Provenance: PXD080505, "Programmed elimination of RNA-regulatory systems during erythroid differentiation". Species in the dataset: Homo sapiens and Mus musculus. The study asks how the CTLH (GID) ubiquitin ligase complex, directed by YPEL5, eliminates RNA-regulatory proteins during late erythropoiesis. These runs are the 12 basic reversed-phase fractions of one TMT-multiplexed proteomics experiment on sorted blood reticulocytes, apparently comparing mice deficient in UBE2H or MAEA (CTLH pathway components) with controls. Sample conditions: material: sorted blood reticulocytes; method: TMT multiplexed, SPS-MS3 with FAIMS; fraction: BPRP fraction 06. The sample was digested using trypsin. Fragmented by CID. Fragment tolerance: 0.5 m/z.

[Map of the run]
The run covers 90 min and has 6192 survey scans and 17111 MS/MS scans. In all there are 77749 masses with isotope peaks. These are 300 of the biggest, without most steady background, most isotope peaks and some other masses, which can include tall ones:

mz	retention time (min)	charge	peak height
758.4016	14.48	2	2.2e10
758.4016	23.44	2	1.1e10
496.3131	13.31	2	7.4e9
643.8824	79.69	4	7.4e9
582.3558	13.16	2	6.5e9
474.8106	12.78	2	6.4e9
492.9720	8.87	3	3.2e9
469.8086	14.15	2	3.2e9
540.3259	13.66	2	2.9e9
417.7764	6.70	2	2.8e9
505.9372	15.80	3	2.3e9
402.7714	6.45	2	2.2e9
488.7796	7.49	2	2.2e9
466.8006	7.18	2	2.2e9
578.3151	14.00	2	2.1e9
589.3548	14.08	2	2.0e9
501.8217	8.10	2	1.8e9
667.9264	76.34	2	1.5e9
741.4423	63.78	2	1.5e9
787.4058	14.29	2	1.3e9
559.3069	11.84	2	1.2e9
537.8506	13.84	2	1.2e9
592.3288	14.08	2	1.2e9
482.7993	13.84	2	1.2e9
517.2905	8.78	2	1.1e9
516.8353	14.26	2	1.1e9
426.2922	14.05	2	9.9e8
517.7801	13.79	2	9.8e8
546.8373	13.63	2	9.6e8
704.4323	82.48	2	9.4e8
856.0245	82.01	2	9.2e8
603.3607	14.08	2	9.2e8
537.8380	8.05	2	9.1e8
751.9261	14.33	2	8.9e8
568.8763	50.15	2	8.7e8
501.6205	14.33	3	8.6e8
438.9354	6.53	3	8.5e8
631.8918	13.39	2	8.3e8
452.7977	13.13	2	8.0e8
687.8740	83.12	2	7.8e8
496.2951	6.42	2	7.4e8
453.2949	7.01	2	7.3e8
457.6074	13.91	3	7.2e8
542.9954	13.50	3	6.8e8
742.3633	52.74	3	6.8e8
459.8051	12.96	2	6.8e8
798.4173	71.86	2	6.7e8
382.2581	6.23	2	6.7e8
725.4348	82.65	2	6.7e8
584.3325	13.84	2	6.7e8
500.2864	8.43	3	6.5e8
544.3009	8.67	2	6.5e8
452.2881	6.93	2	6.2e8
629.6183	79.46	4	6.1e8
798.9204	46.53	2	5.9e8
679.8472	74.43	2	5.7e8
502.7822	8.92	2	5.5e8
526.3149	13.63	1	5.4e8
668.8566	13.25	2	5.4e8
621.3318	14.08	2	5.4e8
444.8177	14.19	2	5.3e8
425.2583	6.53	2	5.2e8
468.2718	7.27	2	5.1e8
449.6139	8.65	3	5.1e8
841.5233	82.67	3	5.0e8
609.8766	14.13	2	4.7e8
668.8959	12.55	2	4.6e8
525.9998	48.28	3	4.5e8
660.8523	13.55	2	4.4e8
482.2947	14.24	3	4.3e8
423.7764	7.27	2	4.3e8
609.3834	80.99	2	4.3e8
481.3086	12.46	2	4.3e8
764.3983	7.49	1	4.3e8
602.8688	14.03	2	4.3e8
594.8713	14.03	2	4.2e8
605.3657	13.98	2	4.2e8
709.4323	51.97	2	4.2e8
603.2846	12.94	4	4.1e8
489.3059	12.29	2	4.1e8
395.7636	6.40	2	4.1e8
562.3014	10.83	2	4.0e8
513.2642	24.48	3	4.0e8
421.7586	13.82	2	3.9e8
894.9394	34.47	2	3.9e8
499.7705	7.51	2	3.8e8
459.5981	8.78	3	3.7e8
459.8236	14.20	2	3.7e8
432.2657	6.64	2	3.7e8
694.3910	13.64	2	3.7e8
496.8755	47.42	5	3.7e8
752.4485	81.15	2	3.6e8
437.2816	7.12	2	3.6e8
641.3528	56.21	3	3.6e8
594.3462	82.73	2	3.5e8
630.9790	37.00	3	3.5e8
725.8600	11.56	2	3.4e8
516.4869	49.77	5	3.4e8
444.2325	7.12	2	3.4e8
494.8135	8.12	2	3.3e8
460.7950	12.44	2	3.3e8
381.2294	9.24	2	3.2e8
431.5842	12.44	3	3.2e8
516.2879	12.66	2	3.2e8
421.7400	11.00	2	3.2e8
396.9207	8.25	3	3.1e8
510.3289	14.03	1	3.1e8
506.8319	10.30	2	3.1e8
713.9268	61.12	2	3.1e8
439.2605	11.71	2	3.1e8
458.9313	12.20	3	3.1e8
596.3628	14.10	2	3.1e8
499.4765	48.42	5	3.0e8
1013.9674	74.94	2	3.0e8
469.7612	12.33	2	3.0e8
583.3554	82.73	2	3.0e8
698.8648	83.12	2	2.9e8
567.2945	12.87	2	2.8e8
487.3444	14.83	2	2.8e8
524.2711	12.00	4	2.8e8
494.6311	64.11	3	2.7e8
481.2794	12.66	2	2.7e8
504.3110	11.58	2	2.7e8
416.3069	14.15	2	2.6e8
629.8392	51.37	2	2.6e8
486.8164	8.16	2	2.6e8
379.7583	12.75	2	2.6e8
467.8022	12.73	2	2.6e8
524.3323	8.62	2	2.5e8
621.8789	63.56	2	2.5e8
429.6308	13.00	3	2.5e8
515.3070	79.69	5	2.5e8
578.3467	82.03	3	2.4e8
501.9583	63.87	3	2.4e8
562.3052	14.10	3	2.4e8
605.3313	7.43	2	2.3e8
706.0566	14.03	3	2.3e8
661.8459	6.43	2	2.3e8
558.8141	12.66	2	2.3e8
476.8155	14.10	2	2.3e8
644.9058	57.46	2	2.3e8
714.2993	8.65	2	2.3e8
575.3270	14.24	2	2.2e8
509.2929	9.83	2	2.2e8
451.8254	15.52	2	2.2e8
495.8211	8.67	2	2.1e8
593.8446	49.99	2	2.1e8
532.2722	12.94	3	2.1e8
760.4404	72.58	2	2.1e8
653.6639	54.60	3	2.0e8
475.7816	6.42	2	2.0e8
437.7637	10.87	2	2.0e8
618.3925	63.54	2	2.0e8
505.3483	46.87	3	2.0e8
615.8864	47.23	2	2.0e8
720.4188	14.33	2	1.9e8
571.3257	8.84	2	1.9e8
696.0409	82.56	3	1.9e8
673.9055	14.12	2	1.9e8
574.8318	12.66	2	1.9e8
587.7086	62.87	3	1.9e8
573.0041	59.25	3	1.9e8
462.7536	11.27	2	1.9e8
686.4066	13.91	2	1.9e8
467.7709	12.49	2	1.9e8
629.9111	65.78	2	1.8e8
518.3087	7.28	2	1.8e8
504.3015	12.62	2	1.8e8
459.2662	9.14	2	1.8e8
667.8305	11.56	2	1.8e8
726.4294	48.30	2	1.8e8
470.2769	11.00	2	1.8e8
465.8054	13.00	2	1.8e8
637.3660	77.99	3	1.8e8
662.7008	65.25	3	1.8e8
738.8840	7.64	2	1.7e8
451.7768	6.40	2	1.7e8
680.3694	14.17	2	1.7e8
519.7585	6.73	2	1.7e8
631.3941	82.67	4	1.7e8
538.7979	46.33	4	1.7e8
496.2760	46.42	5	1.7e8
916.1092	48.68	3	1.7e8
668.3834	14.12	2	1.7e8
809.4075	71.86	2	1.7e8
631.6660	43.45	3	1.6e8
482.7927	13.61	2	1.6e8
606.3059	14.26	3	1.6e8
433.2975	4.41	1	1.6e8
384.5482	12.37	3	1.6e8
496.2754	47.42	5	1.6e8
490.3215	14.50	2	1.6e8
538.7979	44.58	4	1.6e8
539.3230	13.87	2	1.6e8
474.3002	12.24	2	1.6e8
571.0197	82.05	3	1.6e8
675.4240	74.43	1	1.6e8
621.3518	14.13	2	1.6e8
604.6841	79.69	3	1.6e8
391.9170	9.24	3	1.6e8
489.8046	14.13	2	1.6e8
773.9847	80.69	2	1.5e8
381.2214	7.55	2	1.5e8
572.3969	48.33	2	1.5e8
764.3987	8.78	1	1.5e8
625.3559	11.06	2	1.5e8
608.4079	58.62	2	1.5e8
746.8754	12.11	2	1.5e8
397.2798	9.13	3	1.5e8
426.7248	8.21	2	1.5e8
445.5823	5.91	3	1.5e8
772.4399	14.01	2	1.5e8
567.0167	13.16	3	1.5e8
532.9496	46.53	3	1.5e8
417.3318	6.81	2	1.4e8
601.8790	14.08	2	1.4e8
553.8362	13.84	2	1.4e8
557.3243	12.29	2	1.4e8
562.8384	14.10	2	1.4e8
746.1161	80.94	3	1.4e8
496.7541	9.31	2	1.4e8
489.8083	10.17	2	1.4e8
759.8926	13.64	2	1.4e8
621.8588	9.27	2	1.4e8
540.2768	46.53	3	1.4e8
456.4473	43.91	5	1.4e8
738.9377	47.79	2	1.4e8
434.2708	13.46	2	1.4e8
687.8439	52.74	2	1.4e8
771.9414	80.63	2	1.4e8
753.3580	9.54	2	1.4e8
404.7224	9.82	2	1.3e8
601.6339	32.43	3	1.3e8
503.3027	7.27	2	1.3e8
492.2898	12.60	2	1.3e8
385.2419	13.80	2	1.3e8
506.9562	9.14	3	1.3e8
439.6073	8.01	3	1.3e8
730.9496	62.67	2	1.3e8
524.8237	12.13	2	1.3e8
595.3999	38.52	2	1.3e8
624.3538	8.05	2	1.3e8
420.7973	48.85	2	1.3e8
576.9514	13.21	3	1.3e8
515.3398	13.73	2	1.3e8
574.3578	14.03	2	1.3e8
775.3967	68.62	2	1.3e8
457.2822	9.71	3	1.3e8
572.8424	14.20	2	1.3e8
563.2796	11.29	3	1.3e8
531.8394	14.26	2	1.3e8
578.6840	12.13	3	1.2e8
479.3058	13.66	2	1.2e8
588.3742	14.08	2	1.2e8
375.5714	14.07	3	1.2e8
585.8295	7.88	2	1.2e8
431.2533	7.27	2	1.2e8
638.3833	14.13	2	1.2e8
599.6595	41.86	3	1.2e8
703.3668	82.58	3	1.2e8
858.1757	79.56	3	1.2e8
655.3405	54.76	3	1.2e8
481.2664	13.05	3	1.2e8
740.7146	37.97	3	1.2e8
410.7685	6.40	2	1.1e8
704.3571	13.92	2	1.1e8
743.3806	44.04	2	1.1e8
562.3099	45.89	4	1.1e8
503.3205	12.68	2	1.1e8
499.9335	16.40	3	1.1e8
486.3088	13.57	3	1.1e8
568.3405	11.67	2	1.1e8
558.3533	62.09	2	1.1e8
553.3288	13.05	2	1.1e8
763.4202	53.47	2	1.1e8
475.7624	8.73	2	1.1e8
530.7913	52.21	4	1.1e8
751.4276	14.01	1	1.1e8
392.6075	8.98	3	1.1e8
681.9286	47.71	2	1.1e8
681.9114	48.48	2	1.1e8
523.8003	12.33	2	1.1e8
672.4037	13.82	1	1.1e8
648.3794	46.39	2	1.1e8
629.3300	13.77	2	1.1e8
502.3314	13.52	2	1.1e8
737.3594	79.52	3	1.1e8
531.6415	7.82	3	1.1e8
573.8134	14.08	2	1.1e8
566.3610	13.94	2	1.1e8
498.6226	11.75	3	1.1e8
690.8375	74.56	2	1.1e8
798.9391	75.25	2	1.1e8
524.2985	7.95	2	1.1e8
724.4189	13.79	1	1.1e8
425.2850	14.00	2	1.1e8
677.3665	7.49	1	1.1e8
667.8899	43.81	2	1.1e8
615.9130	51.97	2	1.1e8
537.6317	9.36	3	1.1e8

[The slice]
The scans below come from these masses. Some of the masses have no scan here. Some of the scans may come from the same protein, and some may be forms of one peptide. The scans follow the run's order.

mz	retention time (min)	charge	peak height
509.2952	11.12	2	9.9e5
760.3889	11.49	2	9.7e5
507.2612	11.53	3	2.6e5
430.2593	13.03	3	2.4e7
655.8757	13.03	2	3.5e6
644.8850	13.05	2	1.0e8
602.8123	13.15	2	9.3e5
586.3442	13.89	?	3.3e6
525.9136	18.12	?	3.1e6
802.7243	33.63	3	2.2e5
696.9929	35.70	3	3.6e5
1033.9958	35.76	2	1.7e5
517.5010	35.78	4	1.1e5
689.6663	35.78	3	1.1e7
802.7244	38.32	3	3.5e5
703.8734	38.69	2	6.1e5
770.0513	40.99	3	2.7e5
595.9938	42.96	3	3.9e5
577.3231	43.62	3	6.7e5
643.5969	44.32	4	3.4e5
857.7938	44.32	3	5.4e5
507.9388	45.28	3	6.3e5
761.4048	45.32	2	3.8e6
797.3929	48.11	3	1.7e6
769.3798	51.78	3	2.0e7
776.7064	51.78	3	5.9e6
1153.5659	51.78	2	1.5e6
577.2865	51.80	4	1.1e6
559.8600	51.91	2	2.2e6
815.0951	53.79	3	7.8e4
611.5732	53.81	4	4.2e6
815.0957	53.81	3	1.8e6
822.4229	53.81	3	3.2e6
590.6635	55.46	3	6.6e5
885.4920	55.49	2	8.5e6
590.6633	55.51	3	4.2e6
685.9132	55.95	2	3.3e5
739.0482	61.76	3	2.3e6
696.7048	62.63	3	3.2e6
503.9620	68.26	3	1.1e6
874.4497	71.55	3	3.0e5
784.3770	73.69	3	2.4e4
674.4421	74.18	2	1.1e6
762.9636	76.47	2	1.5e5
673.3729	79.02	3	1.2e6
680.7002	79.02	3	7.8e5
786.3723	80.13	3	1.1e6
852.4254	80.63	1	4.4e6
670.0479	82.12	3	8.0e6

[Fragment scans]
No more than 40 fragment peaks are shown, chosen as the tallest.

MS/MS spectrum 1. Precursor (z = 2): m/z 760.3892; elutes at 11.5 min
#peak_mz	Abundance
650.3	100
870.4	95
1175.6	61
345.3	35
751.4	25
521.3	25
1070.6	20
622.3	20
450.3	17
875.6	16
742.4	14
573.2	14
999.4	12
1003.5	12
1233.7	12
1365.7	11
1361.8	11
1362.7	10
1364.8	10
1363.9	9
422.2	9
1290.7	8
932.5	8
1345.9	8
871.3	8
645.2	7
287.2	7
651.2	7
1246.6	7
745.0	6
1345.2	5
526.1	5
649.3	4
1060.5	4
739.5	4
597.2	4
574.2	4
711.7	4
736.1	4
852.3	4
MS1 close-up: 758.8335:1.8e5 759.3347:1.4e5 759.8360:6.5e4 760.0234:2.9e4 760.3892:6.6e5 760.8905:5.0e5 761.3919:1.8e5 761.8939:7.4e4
Sequence: (tmt)-GYAEPQGAGDAVR (confidence 99%)
Fragment matches: {"345.3": "y(3)", "645.2": "y(7)", "870.4": "y(9)", "999.4": "y(10)", "1070.6": "y(11)", "1233.7": "y(12)", "287.2": "b(1)", "450.3": "b(2)", "521.3": "b(3)", "650.3": "b(4)", "875.6": "b(6)", "932.5": "b(7)", "1003.5": "b(8)", "1060.5": "b(9)", "1175.6": "b(10)", "1246.6": "b(11)", "1345.9": "b(12)", "852.3": "y(9)-H2O", "422.2": "a(2)", "622.3": "a(4)", "751.4": "p-H2O++", "651.2": "b(4) 13C", "871.3": "y(9) 13C"}

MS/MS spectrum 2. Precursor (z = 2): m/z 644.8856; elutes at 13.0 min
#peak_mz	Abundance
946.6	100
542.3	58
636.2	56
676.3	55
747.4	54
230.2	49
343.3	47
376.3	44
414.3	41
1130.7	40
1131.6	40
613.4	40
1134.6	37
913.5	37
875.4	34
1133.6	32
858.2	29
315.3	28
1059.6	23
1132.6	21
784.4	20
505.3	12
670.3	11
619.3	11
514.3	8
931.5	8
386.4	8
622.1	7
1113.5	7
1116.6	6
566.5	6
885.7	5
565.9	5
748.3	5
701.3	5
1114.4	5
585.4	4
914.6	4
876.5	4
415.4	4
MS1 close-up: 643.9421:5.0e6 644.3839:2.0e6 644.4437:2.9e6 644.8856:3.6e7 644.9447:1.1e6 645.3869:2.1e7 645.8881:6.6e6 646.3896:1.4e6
Sequence: (tmt)-LAQAGNEK(tmt) (confidence 99%)
Fragment matches: {"376.3": "y(1)", "505.3": "y(2)", "619.3": "y(3)", "676.3": "y(4)", "747.4": "y(5)", "875.4": "y(6)", "946.6": "y(7)", "343.3": "b(1)", "414.3": "b(2)", "542.3": "b(3)", "613.4": "b(4)", "670.3": "b(5)", "784.4": "b(6)", "913.5": "b(7)", "315.3": "a(1)", "514.3": "a(3)", "585.4": "a(4)", "636.2": "p-H2O++", "415.4": "b(2) 13C", "748.3": "y(5) 13C", "876.5": "y(6) 13C", "914.6": "b(7) 13C"}

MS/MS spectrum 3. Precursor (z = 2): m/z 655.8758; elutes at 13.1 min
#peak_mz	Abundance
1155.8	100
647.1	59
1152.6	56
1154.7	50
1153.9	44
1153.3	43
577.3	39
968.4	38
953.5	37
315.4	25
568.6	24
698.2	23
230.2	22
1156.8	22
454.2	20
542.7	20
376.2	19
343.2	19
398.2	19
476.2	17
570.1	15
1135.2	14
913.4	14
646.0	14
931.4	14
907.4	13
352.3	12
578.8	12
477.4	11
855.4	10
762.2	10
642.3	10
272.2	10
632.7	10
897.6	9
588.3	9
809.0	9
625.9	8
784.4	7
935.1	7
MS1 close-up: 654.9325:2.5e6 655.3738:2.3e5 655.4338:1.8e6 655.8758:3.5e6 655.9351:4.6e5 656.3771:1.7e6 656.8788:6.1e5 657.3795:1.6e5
Against scan 2, the neutral mass is about 21.98 Da heavier. Shared peaks include scan 2's b(1), b(6) and y(1). Moved by the same mass: that scan's y(4) to 698.2, y(7) to 968.4.
Sequence: (tmt)-LAQAGNEK(tmt) with a sodium ion in place of a proton (+21.982 Da); the site is not settled (confidence 90%)
Fragment matches: {"376.2": "y(1)", "698.2": "y(4)", "968.4": "y(7)", "343.2": "b(1)", "784.4": "b(6)", "642.3": "a(5)", "907.4": "a(7)", "647.1": "p-H2O++"}

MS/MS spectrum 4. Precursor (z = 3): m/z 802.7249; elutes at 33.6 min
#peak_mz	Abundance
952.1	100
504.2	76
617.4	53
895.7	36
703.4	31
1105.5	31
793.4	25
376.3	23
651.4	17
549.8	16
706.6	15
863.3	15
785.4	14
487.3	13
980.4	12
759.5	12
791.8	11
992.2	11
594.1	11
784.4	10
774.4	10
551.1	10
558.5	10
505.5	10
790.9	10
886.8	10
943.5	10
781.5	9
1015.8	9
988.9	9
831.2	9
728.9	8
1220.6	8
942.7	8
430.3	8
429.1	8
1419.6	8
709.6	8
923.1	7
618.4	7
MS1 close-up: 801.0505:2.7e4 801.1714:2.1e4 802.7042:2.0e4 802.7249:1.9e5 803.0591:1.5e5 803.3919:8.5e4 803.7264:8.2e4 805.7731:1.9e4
Sequence: NMALDM(ox)GNEIDAQNQQIQK(tmt) (confidence 80%); alternatively NM(ox)ALDMGNEIDAQNQQIQK(tmt) (confidence 20%)
Positional isomers that this scan does not fully resolve.
Fragment matches for the leading candidate: {"376.3": "y(1)", "504.2": "y(2)", "617.4": "y(3)", "558.5": "y(7)++", "594.1": "y(8)++", "651.4": "y(9)++", "988.9": "y(15)++", "430.3": "b(4)", "863.3": "b(8)", "992.2": "b(9)", "1105.5": "b(10)", "1220.6": "b(11)", "1419.6": "b(13)", "831.2": "b(15)++", "895.7": "b(16)++", "952.1": "b(17)++", "1015.8": "b(18)++", "487.3": "y(2)-NH3", "618.4": "y(3) 13C"}

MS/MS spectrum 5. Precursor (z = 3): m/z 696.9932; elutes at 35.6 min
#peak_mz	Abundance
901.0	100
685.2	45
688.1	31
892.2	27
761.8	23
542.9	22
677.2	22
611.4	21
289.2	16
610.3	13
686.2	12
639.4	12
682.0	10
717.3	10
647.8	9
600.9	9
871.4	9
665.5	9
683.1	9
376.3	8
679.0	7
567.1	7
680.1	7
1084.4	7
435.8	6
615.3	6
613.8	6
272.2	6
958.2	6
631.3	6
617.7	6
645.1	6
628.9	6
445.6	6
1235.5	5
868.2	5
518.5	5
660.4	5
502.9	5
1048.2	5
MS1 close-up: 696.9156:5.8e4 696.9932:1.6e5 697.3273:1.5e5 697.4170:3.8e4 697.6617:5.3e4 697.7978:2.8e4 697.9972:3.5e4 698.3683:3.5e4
Sequence: (tmt)-IRLEEVDDADDYDNR and a sodium ion in place of a proton (+21.982 Da), position not fixed by the fragments (confidence 90%)
Fragment matches: {"289.2": "y(2)", "567.1": "y(4)", "682.0": "y(5)", "868.2": "y(7)", "502.9": "y(8)++", "610.3": "y(10)++", "435.8": "b(5)++", "1084.4": "b(7)", "542.9": "b(7)++", "611.4": "b(8)++", "761.8": "b(11)++", "901.0": "b(13)++", "665.5": "y(11)-H2O++", "892.2": "b(13)-NH3++ or b(13)-H2O++"}

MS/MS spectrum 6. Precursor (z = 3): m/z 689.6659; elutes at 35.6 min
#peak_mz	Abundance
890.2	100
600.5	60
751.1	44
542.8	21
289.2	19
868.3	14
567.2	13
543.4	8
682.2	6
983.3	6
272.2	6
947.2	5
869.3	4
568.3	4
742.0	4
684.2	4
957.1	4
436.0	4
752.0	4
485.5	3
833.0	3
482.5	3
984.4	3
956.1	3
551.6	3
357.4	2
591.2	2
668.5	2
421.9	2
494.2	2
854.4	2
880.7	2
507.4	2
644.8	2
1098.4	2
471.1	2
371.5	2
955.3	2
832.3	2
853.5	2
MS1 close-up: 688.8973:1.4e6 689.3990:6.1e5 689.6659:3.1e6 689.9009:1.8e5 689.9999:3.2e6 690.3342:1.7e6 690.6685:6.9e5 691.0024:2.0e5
Relative to scan 5, this peptide measures about 21.98 Da lighter. Shared peaks include scan 5's b(7)++, y(2), y(4), y(5) and y(7). Moved by the same mass, divided by the ion's charge: that scan's b(8)++ to 600.5, b(11)++ to 751.1, b(13)++ to 890.2.
Sequence: (tmt)-IRLEEVDDADDYDNR (confidence 99%)
Fragment matches: {"289.2": "y(2)", "567.2": "y(4)", "682.2": "y(5)", "868.3": "y(7)", "983.3": "y(8)", "1098.4": "y(9)", "542.8": "b(7)++", "600.5": "b(8)++", "751.1": "b(11)++", "890.2": "b(13)++", "742.0": "b(11)-H2O++", "568.3": "y(4) 13C", "869.3": "y(7) 13C", "984.4": "y(8) 13C"}

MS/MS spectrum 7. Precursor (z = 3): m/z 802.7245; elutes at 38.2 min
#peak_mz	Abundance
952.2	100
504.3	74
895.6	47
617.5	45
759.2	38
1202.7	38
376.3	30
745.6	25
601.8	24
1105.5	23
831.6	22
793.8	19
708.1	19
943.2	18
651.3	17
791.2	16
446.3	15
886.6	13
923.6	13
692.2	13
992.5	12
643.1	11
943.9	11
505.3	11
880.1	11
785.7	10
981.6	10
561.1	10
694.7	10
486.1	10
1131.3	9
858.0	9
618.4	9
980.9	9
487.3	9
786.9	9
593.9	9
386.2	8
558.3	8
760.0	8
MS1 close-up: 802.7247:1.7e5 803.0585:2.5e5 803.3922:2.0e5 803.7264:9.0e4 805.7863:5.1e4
Sequence: NM(ox)ALDMGNEIDAQNQQIQK(tmt) (confidence 98%)
Fragment matches: {"376.3": "y(1)", "504.3": "y(2)", "617.5": "y(3)", "745.6": "y(4)", "558.3": "y(7)++", "593.9": "y(8)++", "651.3": "y(9)++", "708.1": "y(10)++", "858.0": "y(13)++", "923.6": "y(14)++", "980.9": "y(15)++", "446.3": "b(4)", "561.1": "b(5)", "692.2": "b(6)", "992.5": "b(9)", "1105.5": "b(10)", "831.6": "b(15)++", "895.6": "b(16)++", "952.2": "b(17)++", "601.8": "b(11)-H2O++", "886.6": "b(16)-H2O++", "943.2": "b(17)-H2O++", "505.3": "y(2) 13C", "618.4": "y(3) 13C"}

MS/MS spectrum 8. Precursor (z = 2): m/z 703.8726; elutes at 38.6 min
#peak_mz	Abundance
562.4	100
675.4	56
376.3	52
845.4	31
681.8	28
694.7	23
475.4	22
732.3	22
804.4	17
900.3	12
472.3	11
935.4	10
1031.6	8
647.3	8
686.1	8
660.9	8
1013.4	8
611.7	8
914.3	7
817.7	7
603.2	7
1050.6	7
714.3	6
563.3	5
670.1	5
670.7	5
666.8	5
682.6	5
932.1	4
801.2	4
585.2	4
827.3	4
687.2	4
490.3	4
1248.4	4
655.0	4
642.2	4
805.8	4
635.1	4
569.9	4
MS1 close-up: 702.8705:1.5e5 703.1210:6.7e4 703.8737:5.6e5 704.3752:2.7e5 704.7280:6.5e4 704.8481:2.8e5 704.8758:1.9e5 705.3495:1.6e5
Sequence: LAGDDMEISVK(tmt) (confidence 99%)
Fragment matches: {"376.3": "y(1)", "475.4": "y(2)", "562.4": "y(3)", "675.4": "y(4)", "804.4": "y(5)", "935.4": "y(6)", "1050.6": "y(7)", "647.3": "y(10)++", "472.3": "b(5)", "603.2": "b(6)", "732.3": "b(7)", "845.4": "b(8)", "1031.6": "b(10)", "585.2": "b(6)-H2O", "714.3": "b(7)-H2O", "827.3": "b(8)-H2O", "1013.4": "b(10)-H2O", "694.7": "p-H2O++", "563.3": "y(3) 13C"}

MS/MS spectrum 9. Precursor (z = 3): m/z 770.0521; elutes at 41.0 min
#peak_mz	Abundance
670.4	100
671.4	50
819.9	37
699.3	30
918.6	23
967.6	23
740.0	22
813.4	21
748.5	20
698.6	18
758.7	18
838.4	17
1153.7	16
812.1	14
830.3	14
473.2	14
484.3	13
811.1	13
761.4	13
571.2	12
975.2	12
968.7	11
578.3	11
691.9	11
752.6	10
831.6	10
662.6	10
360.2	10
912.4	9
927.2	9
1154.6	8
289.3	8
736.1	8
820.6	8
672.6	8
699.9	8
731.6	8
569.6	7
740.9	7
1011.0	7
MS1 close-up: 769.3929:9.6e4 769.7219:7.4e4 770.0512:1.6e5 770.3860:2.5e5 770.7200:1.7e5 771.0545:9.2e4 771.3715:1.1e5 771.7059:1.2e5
Sequence: (tmt)-INNVPAEGENEVNN(-nh3)ELANR (confidence 50%); alternatively (tmt)-INNVPAEGENEVN(-nh3)NELANR (confidence 15%); alternatively (tmt)-INNVPAEGEN(-nh3)EVNNELANR (confidence 5%)
Positional isomers that this scan does not fully resolve.
Fragment matches for the leading candidate: {"289.3": "y(2)", "360.2": "y(3)", "473.2": "y(4)", "699.3": "y(6)", "813.4": "y(7)", "912.4": "y(8)", "578.3": "y(10)++", "736.1": "y(13)++", "819.9": "y(15)++", "571.2": "b(3)", "670.4": "b(4)", "838.4": "b(6)", "967.6": "b(7)", "1153.7": "b(9)", "748.5": "b(12)++", "918.6": "b(15)++", "975.2": "b(16)++", "811.1": "y(15)-H2O++", "968.7": "b(7) 13C", "1154.6": "b(9) 13C"}

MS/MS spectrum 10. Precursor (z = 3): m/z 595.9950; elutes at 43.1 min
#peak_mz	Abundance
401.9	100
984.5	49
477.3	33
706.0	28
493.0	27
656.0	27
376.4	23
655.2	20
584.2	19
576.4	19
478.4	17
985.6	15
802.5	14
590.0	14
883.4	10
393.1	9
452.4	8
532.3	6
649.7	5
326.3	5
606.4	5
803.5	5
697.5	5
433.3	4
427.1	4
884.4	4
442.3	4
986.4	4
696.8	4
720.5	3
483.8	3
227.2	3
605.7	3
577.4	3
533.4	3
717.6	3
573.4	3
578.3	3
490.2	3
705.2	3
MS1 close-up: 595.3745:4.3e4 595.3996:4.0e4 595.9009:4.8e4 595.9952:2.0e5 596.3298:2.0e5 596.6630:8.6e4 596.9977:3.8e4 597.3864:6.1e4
Sequence: (tmt)-M(ox)LETYTPEVTK(tmt) (confidence 99%)
Fragment matches: {"376.4": "y(1)", "477.3": "y(2)", "576.4": "y(3)", "802.5": "y(5)", "401.9": "y(5)++", "452.4": "y(6)++", "584.2": "y(8)++", "490.2": "b(2)", "720.5": "b(4)", "883.4": "b(5)", "442.3": "b(5)++", "984.5": "b(6)", "493.0": "b(6)++", "655.2": "b(9)++", "706.0": "b(10)++", "433.3": "b(5)-H2O++", "483.8": "b(6)-H2O++", "532.3": "b(7)-H2O++", "590.0": "p-H2O+++", "577.4": "y(3) 13C", "803.5": "y(5) 13C", "884.4": "b(5) 13C", "985.6": "b(6) 13C"}

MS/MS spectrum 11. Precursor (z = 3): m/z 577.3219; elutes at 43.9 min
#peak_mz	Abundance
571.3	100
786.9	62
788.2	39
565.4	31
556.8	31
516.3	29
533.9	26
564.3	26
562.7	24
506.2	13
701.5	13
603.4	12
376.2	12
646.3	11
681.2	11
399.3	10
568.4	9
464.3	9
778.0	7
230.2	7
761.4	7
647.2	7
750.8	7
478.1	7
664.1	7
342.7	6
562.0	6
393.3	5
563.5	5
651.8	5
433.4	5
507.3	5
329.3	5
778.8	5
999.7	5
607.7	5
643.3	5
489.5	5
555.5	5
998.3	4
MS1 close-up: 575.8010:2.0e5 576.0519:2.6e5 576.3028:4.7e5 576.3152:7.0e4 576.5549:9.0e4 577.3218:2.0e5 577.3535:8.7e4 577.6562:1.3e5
Sequence: (tmt)-VVVYGGEGDNLK(tmt) with a sodium ion in place of a proton (+21.982 Da) (unlocalised) (confidence 90%)
Fragment matches: {"376.2": "y(1)", "489.5": "y(2)", "603.4": "y(3)", "399.3": "y(5)++", "651.8": "y(10)++", "701.5": "y(11)++", "329.3": "b(1)", "564.3": "b(9)++", "571.3": "p-H2O+++"}

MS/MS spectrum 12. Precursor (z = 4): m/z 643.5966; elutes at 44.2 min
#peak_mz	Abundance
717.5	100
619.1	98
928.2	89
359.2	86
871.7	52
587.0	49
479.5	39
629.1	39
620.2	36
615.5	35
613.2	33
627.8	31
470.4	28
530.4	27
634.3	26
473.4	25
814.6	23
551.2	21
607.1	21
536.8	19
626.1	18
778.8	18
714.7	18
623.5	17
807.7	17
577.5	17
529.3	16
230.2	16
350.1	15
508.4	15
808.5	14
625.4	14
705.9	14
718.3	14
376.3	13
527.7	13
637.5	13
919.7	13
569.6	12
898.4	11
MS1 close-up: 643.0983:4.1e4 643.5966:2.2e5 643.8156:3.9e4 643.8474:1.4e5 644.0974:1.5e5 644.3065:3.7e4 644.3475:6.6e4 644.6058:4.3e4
Sequence: K(tmt)AGTQELDDQIQANLPDEK(tmt) (confidence 90%); alternatively (tmt)-KAGTQELDDQIQANLPDEK(tmt) (confidence 5%)
Positional isomers that this scan does not fully resolve.
Fragment matches for the leading candidate: {"376.3": "y(1)", "717.5": "y(4)", "508.4": "y(7)++", "629.1": "y(9)++", "807.7": "y(12)++", "479.5": "b(7)++", "536.8": "b(8)++", "714.7": "b(11)++", "778.8": "b(12)++", "814.6": "b(13)++", "871.7": "b(14)++", "928.2": "b(15)++", "705.9": "b(11)-H2O++", "359.2": "y(4)++ or y(1)-NH3", "718.3": "y(4) 13C"}

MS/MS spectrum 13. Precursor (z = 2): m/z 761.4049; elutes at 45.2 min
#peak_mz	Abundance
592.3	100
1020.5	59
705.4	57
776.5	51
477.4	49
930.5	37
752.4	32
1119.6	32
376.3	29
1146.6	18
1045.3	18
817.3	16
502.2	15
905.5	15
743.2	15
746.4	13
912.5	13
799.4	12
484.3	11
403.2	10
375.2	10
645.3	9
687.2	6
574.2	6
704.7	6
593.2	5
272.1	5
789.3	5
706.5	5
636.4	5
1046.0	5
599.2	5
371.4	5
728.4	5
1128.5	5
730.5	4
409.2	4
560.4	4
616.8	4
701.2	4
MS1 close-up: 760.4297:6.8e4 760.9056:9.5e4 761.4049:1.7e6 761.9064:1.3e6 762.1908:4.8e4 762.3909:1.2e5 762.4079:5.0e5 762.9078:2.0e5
Sequence: MTGLVDEAIDTK(tmt) (confidence 99%)
Fragment matches: {"376.3": "y(1)", "477.4": "y(2)", "592.3": "y(3)", "705.4": "y(4)", "776.5": "y(5)", "905.5": "y(6)", "1020.5": "y(7)", "1119.6": "y(8)", "560.4": "y(8)++", "616.8": "y(9)++", "645.3": "y(10)++", "403.2": "b(4)", "502.2": "b(5)", "746.4": "b(7)", "817.3": "b(8)", "930.5": "b(9)", "1045.3": "b(10)", "1146.6": "b(11)", "574.2": "y(3)-H2O", "636.4": "y(10)-H2O++", "272.1": "b(3)-H2O", "484.3": "b(5)-H2O", "599.2": "b(6)-H2O", "728.4": "b(7)-H2O", "799.4": "b(8)-H2O", "912.5": "b(9)-H2O", "1128.5": "b(11)-H2O", "375.2": "a(4)", "789.3": "a(8)", "752.4": "p-H2O++", "593.2": "y(3) 13C", "706.5": "y(4) 13C"}

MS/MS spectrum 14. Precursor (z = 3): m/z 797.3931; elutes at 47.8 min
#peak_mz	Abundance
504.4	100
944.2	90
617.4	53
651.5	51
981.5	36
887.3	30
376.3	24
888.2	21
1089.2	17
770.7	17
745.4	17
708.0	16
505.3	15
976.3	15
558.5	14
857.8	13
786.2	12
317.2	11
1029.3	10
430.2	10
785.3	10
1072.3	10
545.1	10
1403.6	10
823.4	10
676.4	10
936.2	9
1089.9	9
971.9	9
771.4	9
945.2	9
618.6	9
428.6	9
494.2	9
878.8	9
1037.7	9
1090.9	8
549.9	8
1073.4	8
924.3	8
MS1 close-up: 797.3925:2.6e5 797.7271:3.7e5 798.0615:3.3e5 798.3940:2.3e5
Relative to scan 7, the neutral mass is about 15.99 Da lighter. Recurring here: scan 7's y(1), y(2), y(3), y(4), y(7)++, y(9)++, y(10)++ and y(13)++. Moved by the same mass, divided by the ion's charge: that scan's b(4) to 430.2, b(6) to 676.4, b(9) to 976.3, b(15)++ to 823.4, b(16)++ to 887.3.
Sequence: NMALDMGNEIDAQNQQIQK(tmt) (confidence 99%)
Fragment matches: {"376.3": "y(1)", "504.4": "y(2)", "617.4": "y(3)", "745.4": "y(4)", "558.5": "y(7)++", "651.5": "y(9)++", "708.0": "y(10)++", "857.8": "y(13)++", "1037.7": "y(16)++", "317.2": "b(3)", "430.2": "b(4)", "676.4": "b(6)", "976.3": "b(9)", "1403.6": "b(13)", "823.4": "b(15)++", "887.3": "b(16)++", "944.2": "b(17)++", "505.3": "y(2) 13C", "618.6": "y(3) 13C"}

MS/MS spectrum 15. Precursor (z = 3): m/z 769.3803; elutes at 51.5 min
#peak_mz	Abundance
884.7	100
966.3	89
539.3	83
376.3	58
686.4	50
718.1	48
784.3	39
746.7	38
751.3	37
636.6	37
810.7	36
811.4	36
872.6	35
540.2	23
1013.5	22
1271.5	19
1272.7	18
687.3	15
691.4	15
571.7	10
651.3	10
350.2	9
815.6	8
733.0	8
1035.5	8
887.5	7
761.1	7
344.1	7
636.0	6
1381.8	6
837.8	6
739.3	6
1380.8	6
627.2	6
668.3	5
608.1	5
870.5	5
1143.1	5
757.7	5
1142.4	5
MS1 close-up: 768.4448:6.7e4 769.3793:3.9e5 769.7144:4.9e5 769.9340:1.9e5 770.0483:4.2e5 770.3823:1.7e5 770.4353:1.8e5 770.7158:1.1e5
Sequence: (tmt)-NPDDITQEEYGEFYK(tmt) (confidence 99%)
Fragment matches: {"376.3": "y(1)", "539.3": "y(2)", "686.4": "y(3)", "815.6": "y(4)", "872.6": "y(5)", "1035.5": "y(6)", "344.1": "b(1)", "784.3": "b(5)", "1013.5": "b(7)", "1142.4": "b(8)", "571.7": "b(8)++", "1271.5": "b(9)", "636.6": "b(9)++", "718.1": "b(10)++", "746.7": "b(11)++", "810.7": "b(12)++", "884.7": "b(13)++", "966.3": "b(14)++", "668.3": "y(3)-H2O", "627.2": "b(9)-H2O++", "540.2": "y(2) 13C", "687.3": "y(3) 13C", "1272.7": "b(9) 13C"}

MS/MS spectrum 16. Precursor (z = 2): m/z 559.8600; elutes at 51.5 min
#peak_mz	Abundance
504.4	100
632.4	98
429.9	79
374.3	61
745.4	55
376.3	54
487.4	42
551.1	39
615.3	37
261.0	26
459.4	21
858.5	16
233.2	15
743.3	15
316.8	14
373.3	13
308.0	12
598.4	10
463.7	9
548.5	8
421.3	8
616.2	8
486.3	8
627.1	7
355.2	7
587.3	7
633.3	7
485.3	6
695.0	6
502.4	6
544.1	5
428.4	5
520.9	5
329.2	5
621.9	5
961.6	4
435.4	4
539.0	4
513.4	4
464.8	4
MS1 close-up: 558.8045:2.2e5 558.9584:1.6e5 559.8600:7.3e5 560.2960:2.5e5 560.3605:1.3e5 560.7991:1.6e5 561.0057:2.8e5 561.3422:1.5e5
Sequence: FLLLQQK(tmt) (confidence 99%)
Fragment matches: {"376.3": "y(1)", "504.4": "y(2)", "632.4": "y(3)", "745.4": "y(4)", "373.3": "y(4)++", "858.5": "y(5)", "429.9": "y(5)++", "261.0": "b(2)", "374.3": "b(3)", "487.4": "b(4)", "615.3": "b(5)", "743.3": "b(6)", "598.4": "b(5)-NH3", "233.2": "a(2)", "459.4": "a(4)", "587.3": "a(5)", "551.1": "p-H2O++", "616.2": "b(5) 13C", "633.3": "y(3) 13C"}

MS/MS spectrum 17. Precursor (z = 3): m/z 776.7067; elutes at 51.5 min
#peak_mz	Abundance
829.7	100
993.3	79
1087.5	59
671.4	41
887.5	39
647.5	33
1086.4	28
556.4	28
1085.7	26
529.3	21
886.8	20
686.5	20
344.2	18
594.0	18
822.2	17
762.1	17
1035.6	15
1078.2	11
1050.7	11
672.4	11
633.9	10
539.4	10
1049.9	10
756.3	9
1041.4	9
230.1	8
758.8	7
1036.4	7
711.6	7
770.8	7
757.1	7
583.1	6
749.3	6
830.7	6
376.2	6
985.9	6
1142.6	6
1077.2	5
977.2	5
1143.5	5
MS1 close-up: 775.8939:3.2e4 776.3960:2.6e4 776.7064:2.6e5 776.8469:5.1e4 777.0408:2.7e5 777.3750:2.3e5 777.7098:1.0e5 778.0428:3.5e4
Sequence: none found

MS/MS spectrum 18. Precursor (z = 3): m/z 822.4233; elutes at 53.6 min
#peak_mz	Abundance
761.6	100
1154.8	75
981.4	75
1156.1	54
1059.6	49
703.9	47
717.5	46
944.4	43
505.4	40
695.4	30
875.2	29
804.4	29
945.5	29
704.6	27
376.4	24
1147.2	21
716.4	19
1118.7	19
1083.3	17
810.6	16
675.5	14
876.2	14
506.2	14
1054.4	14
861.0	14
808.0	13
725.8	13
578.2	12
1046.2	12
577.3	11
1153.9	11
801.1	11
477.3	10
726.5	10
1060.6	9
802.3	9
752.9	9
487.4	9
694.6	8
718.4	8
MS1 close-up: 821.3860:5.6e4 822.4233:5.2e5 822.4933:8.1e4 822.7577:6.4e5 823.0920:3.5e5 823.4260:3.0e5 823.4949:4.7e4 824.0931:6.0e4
Sequence: no peptide assigned

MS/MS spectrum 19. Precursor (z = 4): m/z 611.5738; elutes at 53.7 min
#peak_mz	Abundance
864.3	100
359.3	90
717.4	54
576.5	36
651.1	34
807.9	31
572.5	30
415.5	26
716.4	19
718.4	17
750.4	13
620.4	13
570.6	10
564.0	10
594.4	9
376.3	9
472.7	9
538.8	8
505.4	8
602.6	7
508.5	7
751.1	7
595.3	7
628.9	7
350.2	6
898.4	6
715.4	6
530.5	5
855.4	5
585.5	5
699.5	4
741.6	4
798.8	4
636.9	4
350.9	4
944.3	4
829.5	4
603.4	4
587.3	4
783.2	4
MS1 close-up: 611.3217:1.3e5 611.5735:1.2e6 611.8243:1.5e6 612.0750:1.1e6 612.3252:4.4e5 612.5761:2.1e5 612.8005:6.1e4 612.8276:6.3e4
Compared with scan 12, the neutral mass is about 128.09 Da lighter. Recurring here: that scan's y(1), y(4), y(7)++ and y(9)++. Moved by the same mass, divided by the ion's charge: that scan's b(11)++ to 651.1 (b(10)++ here).
Sequence: (tmt)-AGTQELDDQIQANLPDEK(tmt) (confidence 99%)
Fragment matches: {"376.3": "y(1)", "505.4": "y(2)", "620.4": "y(3)", "717.4": "y(4)", "508.5": "y(7)++", "572.5": "y(8)++", "628.9": "y(9)++", "587.3": "b(4)", "716.4": "b(5)", "829.5": "b(6)", "594.4": "b(9)++", "651.1": "b(10)++", "359.3": "y(4)++ or y(1)-NH3", "472.7": "y(6)++ or b(7)++", "750.4": "y(11)++ or b(12)++", "807.9": "y(12)++ or b(13)++", "864.3": "b(14)++ or y(13)++", "718.4": "y(4) 13C"}

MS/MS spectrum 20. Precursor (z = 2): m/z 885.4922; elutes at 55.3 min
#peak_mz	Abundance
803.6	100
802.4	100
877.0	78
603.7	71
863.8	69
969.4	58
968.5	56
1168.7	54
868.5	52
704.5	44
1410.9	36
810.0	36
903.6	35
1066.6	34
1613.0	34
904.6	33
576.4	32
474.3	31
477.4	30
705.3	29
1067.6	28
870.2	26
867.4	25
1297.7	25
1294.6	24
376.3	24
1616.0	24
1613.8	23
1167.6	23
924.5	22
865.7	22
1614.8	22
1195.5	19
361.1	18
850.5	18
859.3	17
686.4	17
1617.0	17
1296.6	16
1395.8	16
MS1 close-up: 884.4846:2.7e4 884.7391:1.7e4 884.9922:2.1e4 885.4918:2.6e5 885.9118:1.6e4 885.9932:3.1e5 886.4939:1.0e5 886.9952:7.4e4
Compared with scan 10, the neutral mass is about 15.99 Da lighter. Recurring here: scan 10's y(1), y(2), y(3) and y(5). Moved by the same mass: scan 10's b(2) to 474.3, b(4) to 704.5, b(5) to 867.4, b(6) to 968.5.
Sequence: (tmt)-MLETYTPEVTK(tmt) (confidence 99%)
Fragment matches: {"376.3": "y(1)", "477.4": "y(2)", "576.4": "y(3)", "802.4": "y(5)", "903.6": "y(6)", "1066.6": "y(7)", "1167.6": "y(8)", "1296.6": "y(9)", "361.1": "b(1)", "474.3": "b(2)", "704.5": "b(4)", "867.4": "b(5)", "968.5": "b(6)", "686.4": "b(4)-H2O", "1067.6": "y(7) 13C"}

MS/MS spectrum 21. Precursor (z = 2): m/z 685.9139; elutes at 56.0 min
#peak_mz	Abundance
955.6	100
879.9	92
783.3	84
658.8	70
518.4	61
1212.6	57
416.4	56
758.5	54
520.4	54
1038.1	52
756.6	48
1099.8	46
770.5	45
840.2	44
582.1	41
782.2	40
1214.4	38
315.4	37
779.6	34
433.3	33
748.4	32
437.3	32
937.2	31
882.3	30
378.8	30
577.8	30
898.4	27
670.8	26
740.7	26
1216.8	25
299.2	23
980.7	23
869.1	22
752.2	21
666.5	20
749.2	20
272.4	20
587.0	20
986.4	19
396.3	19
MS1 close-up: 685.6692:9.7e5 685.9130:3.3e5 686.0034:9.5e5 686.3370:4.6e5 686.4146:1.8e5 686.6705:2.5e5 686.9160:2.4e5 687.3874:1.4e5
Sequence: (tmt)-ADGTVTLVLPR (confidence 95%)
Fragment matches: {"272.4": "y(2)", "299.2": "y(5)++", "898.4": "y(8)", "955.6": "y(9)", "416.4": "b(2)", "986.4": "b(8)", "1099.8": "b(9)", "756.6": "b(6)-H2O"}

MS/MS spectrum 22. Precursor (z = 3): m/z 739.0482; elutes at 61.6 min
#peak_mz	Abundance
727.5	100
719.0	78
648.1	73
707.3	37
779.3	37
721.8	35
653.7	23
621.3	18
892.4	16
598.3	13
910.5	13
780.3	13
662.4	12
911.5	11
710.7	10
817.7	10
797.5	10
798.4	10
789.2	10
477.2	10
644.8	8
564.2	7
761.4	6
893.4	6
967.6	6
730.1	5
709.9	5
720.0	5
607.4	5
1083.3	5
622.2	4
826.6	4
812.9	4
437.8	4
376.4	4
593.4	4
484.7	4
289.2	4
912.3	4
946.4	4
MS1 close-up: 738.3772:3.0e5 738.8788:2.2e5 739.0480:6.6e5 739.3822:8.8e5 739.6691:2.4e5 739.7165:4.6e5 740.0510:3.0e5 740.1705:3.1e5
Sequence: (tmt)-IYSFGLGGNGQLGTGSTSNR (confidence 99%)
Fragment matches: {"289.2": "y(2)", "477.2": "y(4)", "564.2": "y(5)", "621.3": "y(6)", "779.3": "y(8)", "892.4": "y(9)", "593.4": "b(3)", "797.5": "b(5)", "910.5": "b(6)", "967.6": "b(7)", "598.3": "b(10)++", "662.4": "b(11)++", "719.0": "b(12)++", "826.6": "b(15)++", "761.4": "y(8)-H2O", "789.2": "b(14)-H2O++", "817.7": "b(15)-H2O++", "653.7": "y(14)++ or b(11)-H2O++", "622.2": "y(6) 13C", "780.3": "y(8) 13C", "893.4": "y(9) 13C"}

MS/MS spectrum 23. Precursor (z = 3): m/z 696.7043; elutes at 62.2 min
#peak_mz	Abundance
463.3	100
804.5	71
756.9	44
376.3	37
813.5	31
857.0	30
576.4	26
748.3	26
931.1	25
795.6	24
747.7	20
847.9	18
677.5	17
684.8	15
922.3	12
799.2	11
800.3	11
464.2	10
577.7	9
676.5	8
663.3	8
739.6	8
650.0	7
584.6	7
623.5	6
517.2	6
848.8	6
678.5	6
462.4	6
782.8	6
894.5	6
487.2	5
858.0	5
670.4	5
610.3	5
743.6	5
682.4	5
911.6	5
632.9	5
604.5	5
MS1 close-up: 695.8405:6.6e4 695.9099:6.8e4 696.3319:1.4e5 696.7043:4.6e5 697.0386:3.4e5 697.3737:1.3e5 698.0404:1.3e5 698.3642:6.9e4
Sequence: NIVQEDHPIMSFTISK(tmt) (confidence 99%)
Fragment matches: {"376.3": "y(1)", "463.3": "y(2)", "576.4": "y(3)", "677.5": "y(4)", "911.6": "y(6)", "931.1": "y(14)++", "632.9": "b(11)++", "756.9": "b(13)++", "813.5": "b(14)++", "857.0": "b(15)++", "894.5": "y(6)-NH3", "804.5": "b(14)-H2O++", "847.9": "b(15)-H2O++", "464.2": "y(2) 13C", "678.5": "y(4) 13C"}

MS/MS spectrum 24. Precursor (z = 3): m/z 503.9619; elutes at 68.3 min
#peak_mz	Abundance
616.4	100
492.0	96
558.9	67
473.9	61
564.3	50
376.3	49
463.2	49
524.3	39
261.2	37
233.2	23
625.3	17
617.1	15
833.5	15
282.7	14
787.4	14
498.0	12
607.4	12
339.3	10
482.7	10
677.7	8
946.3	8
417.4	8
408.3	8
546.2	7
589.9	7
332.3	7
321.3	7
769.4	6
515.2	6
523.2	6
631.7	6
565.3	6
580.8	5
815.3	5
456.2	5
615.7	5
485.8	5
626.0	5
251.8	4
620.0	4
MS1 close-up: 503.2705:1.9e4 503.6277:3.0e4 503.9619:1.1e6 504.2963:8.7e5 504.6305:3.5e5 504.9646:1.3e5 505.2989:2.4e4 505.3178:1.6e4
Sequence: (ac)-M(ox)AAVK(tmt)ASTSK(tmt) (confidence 35%)
Fragment matches: {"376.3": "y(1)", "463.2": "y(2)", "564.3": "y(3)", "282.7": "y(3)++", "589.9": "y(7)++", "625.3": "y(8)++", "417.4": "y(8)+++", "261.2": "b(2)", "332.3": "b(3)", "473.9": "b(7)++", "524.3": "b(8)++", "558.9": "b(9)-H2O++", "233.2": "a(2)", "498.0": "p-H2O+++", "565.3": "y(3) 13C"}

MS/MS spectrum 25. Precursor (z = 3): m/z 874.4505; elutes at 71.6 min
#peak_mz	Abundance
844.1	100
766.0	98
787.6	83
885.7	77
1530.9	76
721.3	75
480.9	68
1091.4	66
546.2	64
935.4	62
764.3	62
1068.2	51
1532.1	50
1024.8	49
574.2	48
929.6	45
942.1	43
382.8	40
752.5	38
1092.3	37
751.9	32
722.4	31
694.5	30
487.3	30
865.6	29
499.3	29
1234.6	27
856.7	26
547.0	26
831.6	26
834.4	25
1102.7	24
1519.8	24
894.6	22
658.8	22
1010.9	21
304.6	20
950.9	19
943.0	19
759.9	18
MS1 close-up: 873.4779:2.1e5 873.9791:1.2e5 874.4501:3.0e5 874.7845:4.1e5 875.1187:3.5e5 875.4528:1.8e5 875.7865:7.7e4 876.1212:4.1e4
Sequence: (tmt)-GPDHQPVMPQADALTLFSSPQR (confidence 99%)
Fragment matches: {"487.3": "y(4)", "574.2": "y(5)", "721.3": "y(6)", "834.4": "y(7)", "935.4": "y(8)", "1234.6": "y(11)", "1530.9": "y(14)", "766.0": "y(14)++", "831.6": "y(15)++", "929.6": "y(17)++", "499.3": "b(3)", "764.3": "b(5)", "382.8": "b(5)++", "480.9": "b(7)++", "1091.4": "b(8)", "546.2": "b(8)++", "658.8": "b(10)++", "694.5": "b(11)++", "751.9": "b(12)++", "787.6": "b(13)++", "844.1": "b(14)++", "894.6": "b(15)++", "950.9": "b(16)++", "1024.8": "b(17)++", "1068.2": "b(18)++", "942.1": "b(16)-H2O++", "1102.7": "b(19)-H2O++ or y(10)-NH3", "722.4": "y(6) 13C", "1092.3": "b(8) 13C", "1532.1": "y(14) 13C"}

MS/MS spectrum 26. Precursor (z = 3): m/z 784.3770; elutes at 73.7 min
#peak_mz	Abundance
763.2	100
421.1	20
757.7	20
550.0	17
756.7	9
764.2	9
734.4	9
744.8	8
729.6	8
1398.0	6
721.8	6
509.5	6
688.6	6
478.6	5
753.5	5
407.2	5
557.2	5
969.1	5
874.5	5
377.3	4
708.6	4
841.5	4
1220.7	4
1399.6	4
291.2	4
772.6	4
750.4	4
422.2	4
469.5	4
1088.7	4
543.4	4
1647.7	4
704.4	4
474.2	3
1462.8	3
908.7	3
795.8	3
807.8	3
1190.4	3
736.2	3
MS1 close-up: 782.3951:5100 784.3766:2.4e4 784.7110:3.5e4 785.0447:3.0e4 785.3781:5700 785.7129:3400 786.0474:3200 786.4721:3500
Sequence: (tmt)-QQAM(ox)HLC(cam)FENLMEGIER (confidence 75%); alternatively (tmt)-QQAMHLC(cam)FENLM(ox)EGIER (confidence 20%)
Positional isomers that this scan does not fully resolve.
Fragment matches for the leading candidate: {"474.2": "y(4)", "734.4": "y(6)", "1647.7": "y(13)", "550.0": "y(13)+++", "557.2": "b(3)", "704.4": "b(4)", "841.5": "b(5)", "421.1": "b(5)++"}

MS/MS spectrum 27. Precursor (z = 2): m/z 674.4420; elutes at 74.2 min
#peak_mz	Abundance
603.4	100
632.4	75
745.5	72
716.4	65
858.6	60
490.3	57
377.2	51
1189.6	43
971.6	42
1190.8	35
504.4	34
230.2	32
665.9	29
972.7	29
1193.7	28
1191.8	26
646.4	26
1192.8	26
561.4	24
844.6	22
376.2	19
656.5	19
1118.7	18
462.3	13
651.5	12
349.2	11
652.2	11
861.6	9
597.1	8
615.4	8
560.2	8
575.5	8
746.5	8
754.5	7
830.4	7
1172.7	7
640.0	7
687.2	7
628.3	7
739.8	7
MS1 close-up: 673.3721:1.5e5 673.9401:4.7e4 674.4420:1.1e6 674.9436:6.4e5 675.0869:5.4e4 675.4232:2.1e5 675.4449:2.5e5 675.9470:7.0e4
Relative to scan 16, this peptide measures about 229.16 Da heavier. Shared peaks include scan 16's y(1), y(2), y(3), y(4) and y(5). Moved by the same mass: that scan's b(2) to 490.3, b(3) to 603.4, b(4) to 716.4, b(5) to 844.6.
Sequence: (tmt)-FLLLQQK(tmt) (confidence 99%)
Fragment matches: {"376.2": "y(1)", "504.4": "y(2)", "632.4": "y(3)", "745.5": "y(4)", "858.6": "y(5)", "971.6": "y(6)", "377.2": "b(1)", "490.3": "b(2)", "603.4": "b(3)", "716.4": "b(4)", "844.6": "b(5)", "615.4": "y(3)-NH3", "349.2": "a(1)", "462.3": "a(2)", "575.5": "a(3)", "746.5": "y(4) 13C", "972.7": "y(6) 13C"}

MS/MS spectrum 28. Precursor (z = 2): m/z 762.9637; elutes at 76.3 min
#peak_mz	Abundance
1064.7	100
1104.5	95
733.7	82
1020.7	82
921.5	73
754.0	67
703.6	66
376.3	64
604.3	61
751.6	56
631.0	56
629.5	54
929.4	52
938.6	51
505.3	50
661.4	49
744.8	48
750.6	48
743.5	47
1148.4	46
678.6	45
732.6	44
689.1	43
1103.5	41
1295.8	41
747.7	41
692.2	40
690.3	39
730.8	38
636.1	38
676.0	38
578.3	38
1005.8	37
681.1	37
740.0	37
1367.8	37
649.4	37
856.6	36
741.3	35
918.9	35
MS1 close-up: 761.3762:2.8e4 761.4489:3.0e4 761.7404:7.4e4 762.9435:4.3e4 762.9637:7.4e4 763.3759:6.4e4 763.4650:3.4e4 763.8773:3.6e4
Sequence: (tmt)-FVQGIFVEK(tmt) (confidence 99%)
Fragment matches: {"376.3": "y(1)", "505.3": "y(2)", "751.6": "y(4)", "1148.4": "y(8)", "661.4": "b(4)", "1020.7": "b(7)", "604.3": "y(3) or b(3)", "921.5": "y(6) or b(6)", "754.0": "p-H2O++"}

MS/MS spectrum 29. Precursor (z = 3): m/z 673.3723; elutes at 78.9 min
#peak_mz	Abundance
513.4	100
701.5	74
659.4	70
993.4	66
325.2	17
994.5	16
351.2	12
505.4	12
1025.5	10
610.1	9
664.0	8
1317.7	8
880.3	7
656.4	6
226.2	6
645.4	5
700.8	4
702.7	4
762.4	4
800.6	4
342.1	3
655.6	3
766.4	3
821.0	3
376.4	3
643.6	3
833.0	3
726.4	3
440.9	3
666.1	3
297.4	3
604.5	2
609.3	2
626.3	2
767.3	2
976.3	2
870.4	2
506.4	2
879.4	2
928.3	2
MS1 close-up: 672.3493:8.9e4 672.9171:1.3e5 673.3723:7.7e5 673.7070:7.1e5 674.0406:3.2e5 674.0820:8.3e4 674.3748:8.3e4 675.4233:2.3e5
Sequence: (tmt)-FAEDMGIPQVPVEK(tmt) (confidence 99%)
Fragment matches: {"376.4": "y(1)", "505.4": "y(2)", "604.5": "y(3)", "701.5": "y(4)", "351.2": "y(4)++", "800.6": "y(5)", "1025.5": "y(7)", "513.4": "y(7)++", "664.0": "y(10)++", "880.3": "b(6)", "993.4": "b(7)", "610.1": "b(9)++", "1317.7": "b(10)", "659.4": "b(10)++", "506.4": "y(2) 13C", "702.7": "y(4) 13C", "994.5": "b(7) 13C"}

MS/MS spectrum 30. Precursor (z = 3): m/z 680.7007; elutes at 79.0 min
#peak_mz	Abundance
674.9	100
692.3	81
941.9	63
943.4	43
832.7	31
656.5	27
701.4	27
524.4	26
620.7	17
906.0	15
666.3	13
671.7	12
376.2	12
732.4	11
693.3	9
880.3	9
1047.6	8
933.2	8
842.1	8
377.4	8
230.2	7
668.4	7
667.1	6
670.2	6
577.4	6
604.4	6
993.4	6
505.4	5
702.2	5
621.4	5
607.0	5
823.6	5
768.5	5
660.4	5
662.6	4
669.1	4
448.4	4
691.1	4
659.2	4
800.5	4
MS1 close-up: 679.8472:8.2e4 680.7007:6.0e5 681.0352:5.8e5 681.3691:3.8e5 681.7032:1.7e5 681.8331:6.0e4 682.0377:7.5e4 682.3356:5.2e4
Sequence: no peptide assigned

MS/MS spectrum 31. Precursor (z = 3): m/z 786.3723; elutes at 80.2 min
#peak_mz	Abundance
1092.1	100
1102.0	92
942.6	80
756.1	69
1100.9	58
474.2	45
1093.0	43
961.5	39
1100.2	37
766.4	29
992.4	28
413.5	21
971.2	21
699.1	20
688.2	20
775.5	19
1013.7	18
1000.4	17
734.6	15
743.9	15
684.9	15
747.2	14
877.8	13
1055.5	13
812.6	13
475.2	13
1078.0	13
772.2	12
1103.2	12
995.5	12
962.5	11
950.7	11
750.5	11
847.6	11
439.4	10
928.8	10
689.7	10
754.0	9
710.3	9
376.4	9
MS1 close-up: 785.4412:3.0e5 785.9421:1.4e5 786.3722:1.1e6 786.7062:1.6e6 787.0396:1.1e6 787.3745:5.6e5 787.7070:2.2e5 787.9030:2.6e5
Sequence: (tmt)-QQAMHLC(cam)FENLMEGIER and a sodium ion in place of a proton (+21.982 Da), position not fixed by the fragments (confidence 90%)
Fragment matches: {"474.2": "y(4)", "847.6": "y(7)", "961.5": "y(8)", "710.3": "y(11)++", "1000.4": "y(16)++", "688.2": "b(4)", "413.5": "b(5)++", "699.1": "b(9)++", "756.1": "b(10)++", "812.6": "b(11)++", "877.8": "b(12)++", "942.6": "b(13)++", "971.2": "b(14)++", "1092.1": "b(16)++", "689.7": "b(9)-H2O++", "475.2": "y(4) 13C", "962.5": "y(8) 13C"}

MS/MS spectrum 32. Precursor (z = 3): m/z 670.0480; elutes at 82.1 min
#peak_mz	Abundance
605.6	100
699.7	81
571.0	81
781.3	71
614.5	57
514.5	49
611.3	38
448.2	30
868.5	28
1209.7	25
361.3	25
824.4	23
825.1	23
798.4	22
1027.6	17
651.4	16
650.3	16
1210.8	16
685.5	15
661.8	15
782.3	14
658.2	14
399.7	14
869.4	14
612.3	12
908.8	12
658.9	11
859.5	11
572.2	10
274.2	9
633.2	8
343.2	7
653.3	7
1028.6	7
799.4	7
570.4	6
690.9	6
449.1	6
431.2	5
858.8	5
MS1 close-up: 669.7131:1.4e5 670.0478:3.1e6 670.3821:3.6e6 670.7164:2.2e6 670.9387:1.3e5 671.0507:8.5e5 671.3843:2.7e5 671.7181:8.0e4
Sequence: (tmt)-TLQLLNDLSIGYSSVR (confidence 99%)
Fragment matches: {"274.2": "y(2)", "361.3": "y(3)", "448.2": "y(4)", "611.3": "y(5)", "868.5": "y(8)", "685.5": "b(4)", "798.4": "b(5)", "399.7": "b(5)++", "1027.6": "b(7)", "514.5": "b(7)++", "571.0": "b(8)++", "614.5": "b(9)++", "699.7": "b(11)++", "824.4": "b(13)++", "431.2": "y(4)-NH3", "650.3": "y(6)-H2O", "651.4": "y(6)-NH3", "653.3": "y(12)-H2O++", "1209.7": "b(9)-H2O", "661.8": "b(10)-H2O++", "605.6": "y(11)++ or b(9)-H2O++", "781.3": "y(7) or b(12)++", "449.1": "y(4) 13C", "612.3": "y(5) 13C", "799.4": "b(5) 13C", "869.4": "y(8) 13C", "1028.6": "b(7) 13C", "1210.8": "b(9)-H2O 13C"}

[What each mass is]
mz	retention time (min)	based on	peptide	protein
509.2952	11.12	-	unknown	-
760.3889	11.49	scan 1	(tmt)-GYAEPQGAGDAVR	Mblac1
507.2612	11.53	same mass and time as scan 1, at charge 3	(tmt)-GYAEPQGAGDAVR	Mblac1
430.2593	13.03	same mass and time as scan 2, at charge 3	(tmt)-LAQAGNEK(tmt)	Xpo7
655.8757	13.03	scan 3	(tmt)-LAQAGNEK(tmt) + a sodium ion in place of a proton (+21.982 Da) (site open)	Xpo7
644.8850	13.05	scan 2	(tmt)-LAQAGNEK(tmt)	Xpo7
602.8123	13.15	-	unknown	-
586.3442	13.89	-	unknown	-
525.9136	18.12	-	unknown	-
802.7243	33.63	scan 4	NMALDM(ox)GNEIDAQNQQIQK(tmt) (site uncertain)	Snap23
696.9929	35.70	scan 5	(tmt)-IRLEEVDDADDYDNR and a sodium ion in place of a proton (+21.982 Da), position not fixed by the fragments	Capn1
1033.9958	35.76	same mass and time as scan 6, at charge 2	(tmt)-IRLEEVDDADDYDNR	Capn1
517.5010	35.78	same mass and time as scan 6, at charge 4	(tmt)-IRLEEVDDADDYDNR	Capn1
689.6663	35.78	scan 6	(tmt)-IRLEEVDDADDYDNR	Capn1
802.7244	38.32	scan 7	NM(ox)ALDMGNEIDAQNQQIQK(tmt)	Snap23
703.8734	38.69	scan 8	LAGDDMEISVK(tmt)	Capn1
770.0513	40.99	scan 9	(tmt)-INNVPAEGENEVNN(-nh3)ELANR (only a guess)	Cyrib, if the peptide is right
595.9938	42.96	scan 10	(tmt)-M(ox)LETYTPEVTK(tmt)	Xpo7
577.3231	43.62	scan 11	(tmt)-VVVYGGEGDNLK(tmt), carrying a sodium ion in place of a proton (+21.982 Da) at an undetermined site	Hectd3
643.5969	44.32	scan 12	K(tmt)AGTQELDDQIQANLPDEK(tmt) (site uncertain)	Capn1
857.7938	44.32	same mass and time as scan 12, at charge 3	K(tmt)AGTQELDDQIQANLPDEK(tmt) (site uncertain)	Capn1
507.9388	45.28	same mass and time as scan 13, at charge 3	MTGLVDEAIDTK(tmt)	Vcl
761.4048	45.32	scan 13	MTGLVDEAIDTK(tmt)	Vcl
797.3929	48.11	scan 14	NMALDMGNEIDAQNQQIQK(tmt)	Snap23
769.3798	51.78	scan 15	(tmt)-NPDDITQEEYGEFYK(tmt)	Hsp90ab1
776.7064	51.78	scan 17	unknown	-
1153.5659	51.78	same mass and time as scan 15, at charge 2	(tmt)-NPDDITQEEYGEFYK(tmt)	Hsp90ab1
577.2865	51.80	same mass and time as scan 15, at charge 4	(tmt)-NPDDITQEEYGEFYK(tmt)	Hsp90ab1
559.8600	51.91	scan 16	FLLLQQK(tmt)	Wdr26
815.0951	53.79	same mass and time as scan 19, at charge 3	(tmt)-AGTQELDDQIQANLPDEK(tmt)	Capn1
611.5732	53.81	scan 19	(tmt)-AGTQELDDQIQANLPDEK(tmt)	Capn1
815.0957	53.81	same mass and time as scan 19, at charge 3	(tmt)-AGTQELDDQIQANLPDEK(tmt)	Capn1
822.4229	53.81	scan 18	unknown	-
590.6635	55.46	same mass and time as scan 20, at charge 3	(tmt)-MLETYTPEVTK(tmt)	Xpo7
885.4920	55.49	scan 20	(tmt)-MLETYTPEVTK(tmt)	Xpo7
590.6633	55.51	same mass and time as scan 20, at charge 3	(tmt)-MLETYTPEVTK(tmt)	Xpo7
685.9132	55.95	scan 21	(tmt)-ADGTVTLVLPR	Mblac1
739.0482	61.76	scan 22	(tmt)-IYSFGLGGNGQLGTGSTSNR	Herc4
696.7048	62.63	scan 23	NIVQEDHPIMSFTISK(tmt)	Wdr26
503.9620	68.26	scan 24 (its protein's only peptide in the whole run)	(ac)-M(ox)AAVK(tmt)ASTSK(tmt) (only a guess)	GEMIN8, if the peptide is right (rests on one peptide)
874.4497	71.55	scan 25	(tmt)-GPDHQPVMPQADALTLFSSPQR	Zc3hav1
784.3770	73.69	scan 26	(tmt)-QQAM(ox)HLC(cam)FENLMEGIER (site uncertain)	Xpo7
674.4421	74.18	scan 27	(tmt)-FLLLQQK(tmt)	Wdr26
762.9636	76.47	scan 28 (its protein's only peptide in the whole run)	(tmt)-FVQGIFVEK(tmt)	Rap1a (or a close relative) (rests on one peptide)
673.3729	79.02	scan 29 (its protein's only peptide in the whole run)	(tmt)-FAEDMGIPQVPVEK(tmt)	Asrgl1 (rests on one peptide)
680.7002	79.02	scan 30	unknown	-
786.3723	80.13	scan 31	(tmt)-QQAMHLC(cam)FENLMEGIER and a sodium ion in place of a proton (+21.982 Da), position not fixed by the fragments	Xpo7
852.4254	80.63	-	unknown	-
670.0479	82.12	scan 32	(tmt)-TLQLLNDLSIGYSSVR	Xpo7

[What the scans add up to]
- Scans 1 and 21: 2 peptides of Metallo-beta-lactamase domain-containing protein 1 (Mblac1, Q8BWY4). These scans cover residues 31-54 of its 260 residues.
- Scans 2, 3, 10, 20, 26, 31 and 32: 4 peptides of Exportin-7 (Xpo7, Q9EPK7). These scans cover residues 401-411, 538-545, 613-628 and 1032-1048 of its 1087 residues.
- Scans 5, 6, 8, 12 and 19: 4 peptides of Calpain-1 catalytic subunit (Capn1, O35350). These scans cover residues 399-413, 517-535 and 553-563 of its 713 residues.
- Scans 16, 23 and 27: 2 peptides of WD repeat-containing protein 26 (Wdr26, Q8C6G8). These scans cover residues 193-199 and 501-516 of its 641 residues.